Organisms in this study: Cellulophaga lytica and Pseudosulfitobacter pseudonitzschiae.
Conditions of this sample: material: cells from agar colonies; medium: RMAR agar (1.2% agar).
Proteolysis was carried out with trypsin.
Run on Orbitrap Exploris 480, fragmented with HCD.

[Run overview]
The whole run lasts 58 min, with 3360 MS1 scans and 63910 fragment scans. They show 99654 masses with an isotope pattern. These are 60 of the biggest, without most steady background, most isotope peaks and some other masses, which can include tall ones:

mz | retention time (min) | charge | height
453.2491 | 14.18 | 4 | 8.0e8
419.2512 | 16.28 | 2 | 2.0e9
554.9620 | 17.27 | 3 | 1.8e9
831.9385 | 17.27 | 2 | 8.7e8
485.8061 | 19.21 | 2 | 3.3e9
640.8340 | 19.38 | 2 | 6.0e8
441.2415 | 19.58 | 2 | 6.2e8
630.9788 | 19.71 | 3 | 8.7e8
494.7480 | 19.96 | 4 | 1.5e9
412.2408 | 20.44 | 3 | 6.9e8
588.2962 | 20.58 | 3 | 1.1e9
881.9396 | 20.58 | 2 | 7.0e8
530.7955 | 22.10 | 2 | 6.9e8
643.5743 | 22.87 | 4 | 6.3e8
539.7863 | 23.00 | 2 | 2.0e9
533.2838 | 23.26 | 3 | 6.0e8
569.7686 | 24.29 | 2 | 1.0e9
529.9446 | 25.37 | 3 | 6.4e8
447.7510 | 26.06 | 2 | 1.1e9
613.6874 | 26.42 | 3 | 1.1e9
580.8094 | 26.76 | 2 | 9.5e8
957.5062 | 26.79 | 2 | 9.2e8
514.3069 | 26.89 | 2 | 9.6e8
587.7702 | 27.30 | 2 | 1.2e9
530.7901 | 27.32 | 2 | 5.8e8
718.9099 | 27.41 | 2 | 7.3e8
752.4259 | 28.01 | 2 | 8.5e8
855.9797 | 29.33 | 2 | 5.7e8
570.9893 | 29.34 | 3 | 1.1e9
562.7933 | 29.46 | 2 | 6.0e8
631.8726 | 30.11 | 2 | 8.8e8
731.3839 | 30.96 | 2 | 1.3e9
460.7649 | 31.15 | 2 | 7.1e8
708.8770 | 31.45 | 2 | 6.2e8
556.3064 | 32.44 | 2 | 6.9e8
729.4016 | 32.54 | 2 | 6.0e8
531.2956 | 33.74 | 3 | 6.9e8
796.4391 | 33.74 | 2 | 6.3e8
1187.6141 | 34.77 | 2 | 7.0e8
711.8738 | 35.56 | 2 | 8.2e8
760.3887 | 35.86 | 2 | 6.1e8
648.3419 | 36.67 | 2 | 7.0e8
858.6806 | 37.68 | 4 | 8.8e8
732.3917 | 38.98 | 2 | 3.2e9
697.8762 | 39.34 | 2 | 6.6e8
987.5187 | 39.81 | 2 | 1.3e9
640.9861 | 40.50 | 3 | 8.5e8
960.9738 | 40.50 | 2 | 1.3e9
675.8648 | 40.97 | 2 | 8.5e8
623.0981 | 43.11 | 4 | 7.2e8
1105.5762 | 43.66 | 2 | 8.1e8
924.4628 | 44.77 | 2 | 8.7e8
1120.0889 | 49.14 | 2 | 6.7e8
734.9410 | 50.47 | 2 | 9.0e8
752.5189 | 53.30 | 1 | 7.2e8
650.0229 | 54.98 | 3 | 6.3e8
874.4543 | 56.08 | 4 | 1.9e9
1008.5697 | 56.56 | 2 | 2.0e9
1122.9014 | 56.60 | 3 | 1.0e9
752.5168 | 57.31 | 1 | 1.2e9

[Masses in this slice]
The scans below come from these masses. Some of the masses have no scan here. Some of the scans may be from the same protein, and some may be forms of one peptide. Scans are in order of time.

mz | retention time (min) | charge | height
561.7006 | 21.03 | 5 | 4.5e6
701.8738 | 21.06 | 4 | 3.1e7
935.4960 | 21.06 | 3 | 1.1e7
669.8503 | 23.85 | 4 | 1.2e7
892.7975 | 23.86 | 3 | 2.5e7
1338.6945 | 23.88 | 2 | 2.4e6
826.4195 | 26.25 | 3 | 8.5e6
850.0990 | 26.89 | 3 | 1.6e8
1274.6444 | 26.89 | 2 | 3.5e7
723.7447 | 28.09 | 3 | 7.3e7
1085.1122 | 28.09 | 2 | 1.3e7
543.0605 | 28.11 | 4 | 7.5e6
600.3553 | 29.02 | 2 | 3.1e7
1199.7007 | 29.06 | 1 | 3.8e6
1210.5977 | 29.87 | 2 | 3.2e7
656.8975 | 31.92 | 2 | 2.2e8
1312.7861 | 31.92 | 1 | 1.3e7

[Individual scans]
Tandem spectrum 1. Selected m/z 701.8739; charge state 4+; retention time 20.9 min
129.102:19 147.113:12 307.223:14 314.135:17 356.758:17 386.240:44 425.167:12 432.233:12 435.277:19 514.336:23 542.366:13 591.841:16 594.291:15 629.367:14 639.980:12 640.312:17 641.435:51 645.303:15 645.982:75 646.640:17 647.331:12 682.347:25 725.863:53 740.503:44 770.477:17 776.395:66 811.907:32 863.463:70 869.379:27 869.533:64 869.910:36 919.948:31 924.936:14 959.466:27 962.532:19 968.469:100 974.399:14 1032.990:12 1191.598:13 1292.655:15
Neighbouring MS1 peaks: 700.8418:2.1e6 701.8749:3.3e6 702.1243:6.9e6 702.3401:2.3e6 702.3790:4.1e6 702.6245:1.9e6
Candidates, best first: {"KKALTVVEPTDATSATNDVSFDKPAAK": "near certain"}
Source protein: Electron transfer flavoprotein subunit beta (Celly_1955, F0RD76)
Peaks accounted for:
ion	m/z
y19^2	968.469
y19^3	645.982
y8	863.463
y14^2	725.863
b6	641.435
y4	386.240
b7	740.503
y16^2	811.907
y18^2	919.948
y19-18^2	959.466
y13^2	682.347
y5	514.336
b8^2	435.277
b2^2	129.102
y9	962.532
PTD internal	314.135
b11^2	591.841
y12	1292.655
y6	629.367
y11	1191.598
b5	542.366
y1	147.113
y8^2	432.233
y20^2	1032.990

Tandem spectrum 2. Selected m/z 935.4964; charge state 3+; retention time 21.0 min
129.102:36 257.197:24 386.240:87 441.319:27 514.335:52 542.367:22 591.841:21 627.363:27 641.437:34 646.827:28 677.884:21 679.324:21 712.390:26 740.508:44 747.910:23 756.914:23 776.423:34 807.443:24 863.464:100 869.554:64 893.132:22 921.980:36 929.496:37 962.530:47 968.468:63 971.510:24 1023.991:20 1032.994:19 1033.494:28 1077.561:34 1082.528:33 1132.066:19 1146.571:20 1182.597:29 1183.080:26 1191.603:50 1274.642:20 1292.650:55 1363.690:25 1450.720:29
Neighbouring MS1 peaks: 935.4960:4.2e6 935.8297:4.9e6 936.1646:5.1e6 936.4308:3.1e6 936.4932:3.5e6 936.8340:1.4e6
Same neutral mass as scan 1, in a different charge state and at about the same time. Shared peaks include scan 1's y4, y5, y8, y9, y11, y12, y19^2 and y20^2.
Candidates, best first: {"KKALTVVEPTDATSATNDVSFDKPAAK": "near certain"}
Source protein: Electron transfer flavoprotein subunit beta (Celly_1955, F0RD76)
Peaks accounted for:
ion	m/z
y8	863.464
y4	386.240
b8	869.554
y19^2	968.468
y12	1292.650
y5	514.335
y11	1191.603
y9	962.530
b7	740.508
p-18^3	929.496
b18^2	921.980
b2^2	129.102
b6	641.437
y7	776.423
y10	1077.561
y21^2	1082.528
y14	1450.720
y23^2	1182.597
y20^2 M+1	1033.494
y12^2	646.827
b12^2	627.363
b4	441.319
b14-18^2	712.390
y13	1363.690
b19^2	971.510
b2	257.197
b16^2	807.443
b15-18^2	747.910
b15^2	756.914
b5	542.367
b13^2	677.884
b11^2	591.841
y20-18^2	1023.991
y25^2	1274.642
y20^2	1032.994
y22^2	1132.066

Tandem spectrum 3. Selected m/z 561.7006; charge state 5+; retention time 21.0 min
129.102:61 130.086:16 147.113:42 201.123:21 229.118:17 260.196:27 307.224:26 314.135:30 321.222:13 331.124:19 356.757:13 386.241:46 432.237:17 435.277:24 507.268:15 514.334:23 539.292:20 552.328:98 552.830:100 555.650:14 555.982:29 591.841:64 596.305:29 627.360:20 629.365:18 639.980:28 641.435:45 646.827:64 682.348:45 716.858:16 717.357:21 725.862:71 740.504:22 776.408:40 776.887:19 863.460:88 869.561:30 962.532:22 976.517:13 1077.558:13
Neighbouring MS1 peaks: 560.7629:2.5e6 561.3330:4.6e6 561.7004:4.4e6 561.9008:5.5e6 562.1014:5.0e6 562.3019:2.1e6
The same neutral mass as scan 1, in a different charge state and at about the same time. Shared peaks include that scan's y4, y5, y6, y8, y8^2, y9, y13^2 and y14^2.
Candidates, best first: {"KKALTVVEPTDATSATNDVSFDKPAAK": "near certain"}
Source protein: Electron transfer flavoprotein subunit beta (Celly_1955, F0RD76)
Peaks accounted for:
ion	m/z
y8	863.460
y14^2	725.862
b11^2	591.841
y12^2	646.827
b2^2	129.102
y4	386.241
y13^2	682.348
b6	641.435
y1	147.113
PTD internal	314.135
y11^2	596.305
b8^2	435.277
y5	514.334
y9	962.532
b7	740.504
y2-17	201.123
y14-17^2	717.357
b12^2	627.360
TND internal	331.124
y6	629.365
y8^2	432.237
VE internal	229.118
y1-17	130.086
y14-18^2	716.858
y10	1077.558
b6^2	321.222

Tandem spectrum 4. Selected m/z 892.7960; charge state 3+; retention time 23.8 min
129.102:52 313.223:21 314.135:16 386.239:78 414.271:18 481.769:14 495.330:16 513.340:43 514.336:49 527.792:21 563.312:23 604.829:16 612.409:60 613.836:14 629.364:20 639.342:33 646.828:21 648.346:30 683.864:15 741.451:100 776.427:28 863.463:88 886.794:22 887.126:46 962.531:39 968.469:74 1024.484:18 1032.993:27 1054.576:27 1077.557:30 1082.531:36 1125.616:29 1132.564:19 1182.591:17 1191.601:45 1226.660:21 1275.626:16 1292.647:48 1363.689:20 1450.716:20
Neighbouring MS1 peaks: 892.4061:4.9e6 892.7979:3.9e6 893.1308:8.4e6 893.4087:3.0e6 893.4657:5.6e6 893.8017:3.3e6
Relative to scan 1, this peptide measures about 128.10 Da lighter. Shared peaks include scan 1's y5, y6, y8, y9, y11, y12, y19^2 and y20^2. Moved by the same mass, divided by the ion's charge: that scan's b5 to 414.271 (b4 here), b6 to 513.340 (b5 here), b7 to 612.409 (b6 here), b11^2 to 527.792 (b10^2 here).
Candidates, best first: {"KALTVVEPTDATSATNDVSFDKPAAK": "near certain"}
Source protein: Electron transfer flavoprotein subunit beta (Celly_1955, F0RD76)
Peaks accounted for:
ion	m/z
b7	741.451
y8	863.463
y4	386.239
y19^2	968.469
b6	612.409
y1-18	129.102
y5	514.336
y12	1292.647
p-17^3	887.126
y11	1191.601
b5	513.340
y9	962.531
y21^2	1082.531
b13-18^2	648.346
y10	1077.557
b11	1125.616
y7	776.427
y20^2	1032.993
b10	1054.576
b11^2	563.312
p-18^3	886.794
y12^2	646.828
b3	313.223
b12	1226.660
b10^2	527.792
y13	1363.689
y14	1450.716
y6	629.364
b4	414.271
y20-17^2	1024.484
y23^2	1182.591
PTD internal	314.135
b5-18	495.330
b12-18^2	604.829
y12-17	1275.626
b14-18^2	683.864
y9^2	481.769
b12^2	613.836

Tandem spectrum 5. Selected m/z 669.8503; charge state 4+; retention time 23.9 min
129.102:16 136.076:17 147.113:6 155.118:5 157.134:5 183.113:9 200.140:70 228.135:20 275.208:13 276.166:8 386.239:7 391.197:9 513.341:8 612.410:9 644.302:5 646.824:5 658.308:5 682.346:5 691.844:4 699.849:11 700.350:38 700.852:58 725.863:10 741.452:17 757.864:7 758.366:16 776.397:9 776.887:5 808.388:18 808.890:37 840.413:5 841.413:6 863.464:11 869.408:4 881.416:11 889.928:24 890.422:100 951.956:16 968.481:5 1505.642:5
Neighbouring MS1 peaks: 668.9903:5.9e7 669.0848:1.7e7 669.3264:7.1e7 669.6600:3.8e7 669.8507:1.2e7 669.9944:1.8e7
Same neutral mass as scan 4, at another charge and at about the same time. The peaks in common include that scan's b5, b6, b7, y4, y8 and y12^2.
Candidates, best first: {"KALTVVEPTDATSATNDVSFDKPAAK": "very likely"}
Source protein: Electron transfer flavoprotein subunit beta (Celly_1955, F0RD76)
Peaks accounted for:
ion	m/z
b2	200.140
b7	741.452
y1-18	129.102
y8	863.464
y14^2	725.863
b6	612.410
b2-17	183.113
FDK internal	391.197
b5	513.341
y4	386.239
y1	147.113
y13^2	682.346
y12^2	646.824

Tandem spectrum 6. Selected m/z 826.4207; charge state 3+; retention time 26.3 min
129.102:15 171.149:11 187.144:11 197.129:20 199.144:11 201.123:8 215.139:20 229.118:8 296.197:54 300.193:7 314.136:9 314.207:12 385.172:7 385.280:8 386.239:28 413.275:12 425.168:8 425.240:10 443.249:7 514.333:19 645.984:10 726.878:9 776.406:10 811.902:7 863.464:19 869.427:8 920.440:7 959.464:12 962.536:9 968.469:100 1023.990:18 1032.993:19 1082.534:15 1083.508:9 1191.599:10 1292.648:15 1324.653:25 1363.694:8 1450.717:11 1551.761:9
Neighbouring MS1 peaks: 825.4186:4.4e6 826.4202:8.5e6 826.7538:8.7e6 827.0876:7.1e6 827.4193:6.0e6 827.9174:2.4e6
Relative to scan 4, the neutral mass is about 199.13 Da lighter. Recurring here: scan 4's y9, y11, y12, y13, y14, y19^2, y20^2 and y21^2. Shifted by that mass: that scan's b4 to 215.139 (b2 here), b5 to 314.207 (b3 here), b6 to 413.275 (b4 here).
Candidates, best first: {"LTVVEPTDATSATNDVSFDKPAAK": "near certain"}
Source protein: Electron transfer flavoprotein subunit beta (Celly_1955, F0RD76)
Peaks accounted for:
ion	m/z
y19^2	968.469
b3-18	296.197
y4	386.239
b2	215.139
b2-18	197.129
y20^2	1032.993
y5	514.333
y8	863.464
y20-18^2	1023.990
y1-18	129.102
y12	1292.648
y21^2	1082.534
b4	413.275
y19-18^2	959.464
b3	314.207
VV-28 internal	171.149
a2	187.144
VV internal	199.144
y14	1450.717
VVEP internal	425.240
y11	1191.599
y9	962.536
y15	1551.761
PTD internal	314.136
y13	1363.694
y17^2	869.427
y2-17	201.123
VE internal	229.118
a4	385.280
PTDA internal	385.172
TVV internal	300.193
y16^2	811.902

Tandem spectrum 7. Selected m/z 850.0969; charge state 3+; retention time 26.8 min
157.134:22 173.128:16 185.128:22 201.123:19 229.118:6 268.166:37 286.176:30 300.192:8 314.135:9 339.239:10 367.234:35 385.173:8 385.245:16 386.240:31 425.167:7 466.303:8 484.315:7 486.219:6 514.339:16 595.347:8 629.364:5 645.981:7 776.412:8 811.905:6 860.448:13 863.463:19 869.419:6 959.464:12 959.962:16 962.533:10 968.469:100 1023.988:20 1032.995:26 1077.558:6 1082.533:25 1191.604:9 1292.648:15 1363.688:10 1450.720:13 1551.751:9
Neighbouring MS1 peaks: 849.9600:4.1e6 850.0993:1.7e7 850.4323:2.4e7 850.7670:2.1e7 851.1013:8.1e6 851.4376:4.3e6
Against scan 6, the neutral mass is about 71.03 Da heavier. Shared peaks include scan 6's y12, y13, y14, y16^2, y17^2, y19^2, y20^2 and y21^2. Moved by the same mass: scan 6's b2 to 286.176 (b3 here), b3 to 385.245 (b4 here), b4 to 484.315 (b5 here).
Candidates, best first: {"ALTVVEPTDATSATNDVSFDKPAAK": "near certain"}
Source protein: Electron transfer flavoprotein subunit beta (Celly_1955, F0RD76)
Peaks accounted for:
ion	m/z
y19^2	968.469
b3-18	268.166
b4-18	367.234
y4	386.240
b3	286.176
y20^2	1032.995
y21^2	1082.533
a2	157.134
b2	185.128
y20-18^2	1023.988
y2-17	201.123
y8	863.463
y5	514.339
y19-17^2	959.962
b4	385.245
y12	1292.648
y14	1450.720
y19-18^2	959.464
y9	962.533
y13	1363.688
y11	1191.604
PTD internal	314.135
b5-18	466.303
TVV internal	300.192
b6-18	595.347
PTDA internal	385.173
b5	484.315
y16^2	811.905
VE internal	229.118
PTDAT internal	486.219
y10	1077.558
y17^2	869.419
y6	629.364

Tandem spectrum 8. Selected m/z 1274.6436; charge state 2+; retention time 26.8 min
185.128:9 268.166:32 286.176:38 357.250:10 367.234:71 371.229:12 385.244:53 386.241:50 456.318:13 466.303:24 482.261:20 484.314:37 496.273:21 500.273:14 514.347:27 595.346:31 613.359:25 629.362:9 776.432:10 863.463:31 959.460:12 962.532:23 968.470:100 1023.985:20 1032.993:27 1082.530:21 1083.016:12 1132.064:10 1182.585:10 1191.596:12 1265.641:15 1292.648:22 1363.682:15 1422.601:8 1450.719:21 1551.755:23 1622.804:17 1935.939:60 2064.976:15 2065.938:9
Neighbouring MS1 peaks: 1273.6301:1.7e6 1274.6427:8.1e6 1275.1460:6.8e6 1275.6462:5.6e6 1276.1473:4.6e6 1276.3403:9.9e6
The same neutral mass as scan 7, at another charge and at about the same time. Recurring here: scan 7's y9, y11, y12, y13, y14, y19^2, y20^2 and y21^2.
Candidates, best first: {"ALTVVEPTDATSATNDVSFDKPAAK": "near certain"}
Source protein: Electron transfer flavoprotein subunit beta (Celly_1955, F0RD76)
Peaks accounted for:
ion	m/z
y19^2	968.470
b4-18	367.234
y19	1935.939
b4	385.244
y4	386.241
b3	286.176
b5	484.314
b3-18	268.166
b6-18	595.346
y8	863.463
y20^2	1032.993
b6	613.359
b5-18	466.303
y15	1551.755
y9	962.532
y12	1292.648
y14	1450.719
y21^2	1082.530
y20-18^2	1023.985
y16	1622.804
y13	1363.682
p-18^2	1265.641
y20	2064.976
a5	456.318
y11	1191.596
y19-18^2	959.460
a4	357.250
y23^2	1182.585
y22^2	1132.064
y7	776.432
y6	629.362
b2	185.128

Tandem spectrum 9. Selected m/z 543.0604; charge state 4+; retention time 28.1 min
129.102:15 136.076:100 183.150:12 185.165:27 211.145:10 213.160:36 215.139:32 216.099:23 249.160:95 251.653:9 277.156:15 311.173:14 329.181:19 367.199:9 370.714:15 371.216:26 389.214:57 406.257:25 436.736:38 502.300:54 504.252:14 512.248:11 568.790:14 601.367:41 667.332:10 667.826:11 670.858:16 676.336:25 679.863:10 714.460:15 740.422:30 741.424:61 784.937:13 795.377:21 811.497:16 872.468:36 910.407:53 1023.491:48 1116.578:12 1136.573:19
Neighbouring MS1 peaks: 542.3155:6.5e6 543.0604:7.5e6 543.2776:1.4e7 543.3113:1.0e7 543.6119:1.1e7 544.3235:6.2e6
Candidates, best first: {"EIDGGKEKISTSLPLVIGGQK": "very likely"}
Source protein: Electron transfer flavoprotein subunit beta (Celly_1955, F0RD76)
Peaks accounted for:
ion	m/z
y4	389.214
y5	502.300
y6	601.367
a2	215.139
y8^2	406.257
b13-18^2	670.858
y1-18	129.102
y7	714.460
b15^2	784.937
b13^2	679.863
y5^2	251.653
Another precursor seems to contribute: YINTLIDYQHYGK/3 at m/z 543.28, with b2 277.156, y3 367.199, y6 795.377, y7 910.407, y8 1023.491, y9 1136.573

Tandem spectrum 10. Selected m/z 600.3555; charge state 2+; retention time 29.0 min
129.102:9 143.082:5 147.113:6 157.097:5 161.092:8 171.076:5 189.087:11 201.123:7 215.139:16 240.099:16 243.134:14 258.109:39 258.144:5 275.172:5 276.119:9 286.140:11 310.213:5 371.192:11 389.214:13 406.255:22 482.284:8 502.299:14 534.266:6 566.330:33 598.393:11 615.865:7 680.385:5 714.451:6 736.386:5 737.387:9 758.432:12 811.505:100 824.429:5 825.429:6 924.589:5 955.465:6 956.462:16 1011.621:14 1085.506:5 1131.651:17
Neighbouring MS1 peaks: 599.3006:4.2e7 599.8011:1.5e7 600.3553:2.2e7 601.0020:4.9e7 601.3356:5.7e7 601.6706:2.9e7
Against scan 9, the neutral mass is about 969.52 Da lighter. The peaks in common include that scan's y4, y5, y7 and y8^2.
Candidates, best first: {"STSLPLVIGGQK": "near certain"}
Source protein: Electron transfer flavoprotein subunit beta (Celly_1955, F0RD76)
Peaks accounted for:
ion	m/z
b3-18	258.109
y8^2	406.255
y10	1011.621
y5	502.299
y4	389.214
b2	189.087
b4-18	371.192
y1-18	129.102
b3	276.119
a2	161.092
SL internal	201.123
y7	714.451
y1	147.113
PLV internal	310.213
y9	924.589
b2-18	171.076
y2-17	258.144
y2	275.172

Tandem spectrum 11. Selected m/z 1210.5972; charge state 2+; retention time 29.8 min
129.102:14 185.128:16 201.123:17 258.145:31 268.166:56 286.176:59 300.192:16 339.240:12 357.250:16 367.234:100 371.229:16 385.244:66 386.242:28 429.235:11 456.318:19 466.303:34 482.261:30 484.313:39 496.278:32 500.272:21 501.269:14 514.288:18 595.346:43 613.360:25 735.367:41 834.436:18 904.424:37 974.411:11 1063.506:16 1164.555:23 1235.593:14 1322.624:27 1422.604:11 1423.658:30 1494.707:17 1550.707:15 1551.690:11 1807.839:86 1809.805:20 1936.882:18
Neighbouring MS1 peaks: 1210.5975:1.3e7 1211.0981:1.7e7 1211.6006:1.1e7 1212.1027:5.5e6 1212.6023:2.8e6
Against scan 7, this peptide measures about 128.09 Da lighter. Recurring here: that scan's b2, b3, b4 and b5. Moved by the same mass: scan 7's y4 to 258.145 (y3 here), y5 to 386.242 (y4 here), y6 to 501.269 (y5 here), y8 to 735.367 (y7 here), y9 to 834.436 (y8 here).
Candidates, best first: {"ALTVVEPTDATSATNDVSFDKPAA": "near certain"}
Source protein: Electron transfer flavoprotein subunit beta (Celly_1955, F0RD76)
Peaks accounted for:
ion	m/z
b4-18	367.234
y18	1807.839
b4	385.244
b3	286.176
b3-18	268.166
b6-18	595.346
y7	735.367
b5	484.313
y18^2	904.424
b5-18	466.303
y3	258.145
y4	386.242
y13	1322.624
b6	613.360
y11	1164.555
a5	456.318
y19	1936.882
y8	834.436
y15	1494.707
TV internal	201.123
b2	185.128
a4	357.250
y10	1063.506
TVV internal	300.192
y5	501.269
y12	1235.593
TVVE internal	429.235

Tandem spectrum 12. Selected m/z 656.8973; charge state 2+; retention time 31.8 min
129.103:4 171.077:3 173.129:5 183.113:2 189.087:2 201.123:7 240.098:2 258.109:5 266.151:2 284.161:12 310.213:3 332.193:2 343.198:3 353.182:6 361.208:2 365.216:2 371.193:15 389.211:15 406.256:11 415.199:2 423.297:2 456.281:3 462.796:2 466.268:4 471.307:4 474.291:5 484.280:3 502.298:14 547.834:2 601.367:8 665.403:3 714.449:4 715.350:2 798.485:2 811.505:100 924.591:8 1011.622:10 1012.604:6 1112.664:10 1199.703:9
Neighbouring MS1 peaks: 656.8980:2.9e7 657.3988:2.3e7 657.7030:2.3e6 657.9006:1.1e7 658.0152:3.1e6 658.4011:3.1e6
Relative to scan 10, the neutral mass is about 113.08 Da heavier. Recurring here: that scan's y5, y7, y8^2 and y10. Moved by the same mass: that scan's b3 to 389.211 (b4 here).
Candidates, best first: {"ISTSLPLVIGGQK": "near certain"}
Source protein: Electron transfer flavoprotein subunit beta (Celly_1955, F0RD76)
Peaks accounted for:
ion	m/z
b8	811.505
b4	389.211
b4-18	371.193
y5	502.298
b3-18	284.161
y8^2	406.256
y11	1112.664
y10	1011.622
y12	1199.703
y6	601.367
b9	924.591
b2	201.123
a2	173.129
y7	714.449
y1-18	129.103
b5-18	484.280
PLV internal	310.213
ST-18 internal	171.077
y11-18^2	547.834
b2-18	183.113
a4	361.208
y9^2	462.796
y3	332.193
LPLV internal	423.297
ST internal	189.087

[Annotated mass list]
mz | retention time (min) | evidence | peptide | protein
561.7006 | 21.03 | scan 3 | KKALTVVEPTDATSATNDVSFDKPAAK | Electron transfer flavoprotein subunit beta (F0RD76)
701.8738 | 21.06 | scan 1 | KKALTVVEPTDATSATNDVSFDKPAAK | Electron transfer flavoprotein subunit beta (F0RD76)
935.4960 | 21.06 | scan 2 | KKALTVVEPTDATSATNDVSFDKPAAK | Electron transfer flavoprotein subunit beta (F0RD76)
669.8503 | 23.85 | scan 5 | KALTVVEPTDATSATNDVSFDKPAAK | Electron transfer flavoprotein subunit beta (F0RD76)
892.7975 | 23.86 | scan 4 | KALTVVEPTDATSATNDVSFDKPAAK | Electron transfer flavoprotein subunit beta (F0RD76)
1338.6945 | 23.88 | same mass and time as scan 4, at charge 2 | KALTVVEPTDATSATNDVSFDKPAAK | Electron transfer flavoprotein subunit beta (F0RD76)
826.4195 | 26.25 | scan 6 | LTVVEPTDATSATNDVSFDKPAAK | Electron transfer flavoprotein subunit beta (F0RD76)
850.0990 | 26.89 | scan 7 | ALTVVEPTDATSATNDVSFDKPAAK | Electron transfer flavoprotein subunit beta (F0RD76)
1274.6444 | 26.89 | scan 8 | ALTVVEPTDATSATNDVSFDKPAAK | Electron transfer flavoprotein subunit beta (F0RD76)
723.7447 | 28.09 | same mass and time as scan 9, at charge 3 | EIDGGKEKISTSLPLVIGGQK | Electron transfer flavoprotein subunit beta (F0RD76)
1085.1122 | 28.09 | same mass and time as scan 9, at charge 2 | EIDGGKEKISTSLPLVIGGQK | Electron transfer flavoprotein subunit beta (F0RD76)
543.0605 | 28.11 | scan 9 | EIDGGKEKISTSLPLVIGGQK | Electron transfer flavoprotein subunit beta (F0RD76)
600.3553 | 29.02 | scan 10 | STSLPLVIGGQK | Electron transfer flavoprotein subunit beta (F0RD76)
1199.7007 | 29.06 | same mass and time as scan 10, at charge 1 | STSLPLVIGGQK | Electron transfer flavoprotein subunit beta (F0RD76)
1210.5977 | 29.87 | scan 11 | ALTVVEPTDATSATNDVSFDKPAA | Electron transfer flavoprotein subunit beta (F0RD76)
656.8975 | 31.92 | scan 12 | ISTSLPLVIGGQK | Electron transfer flavoprotein subunit beta (F0RD76)
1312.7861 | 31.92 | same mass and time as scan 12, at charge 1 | ISTSLPLVIGGQK | Electron transfer flavoprotein subunit beta (F0RD76)

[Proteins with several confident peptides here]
- Scans 1, 2, 3, 4, 5, 6, 7, 8, 9, 10, 11 and 12: 8 peptides of Electron transfer flavoprotein subunit beta (Celly_1955, F0RD76). These scans cover residues 156-176 and 197-223 of its 248 residues.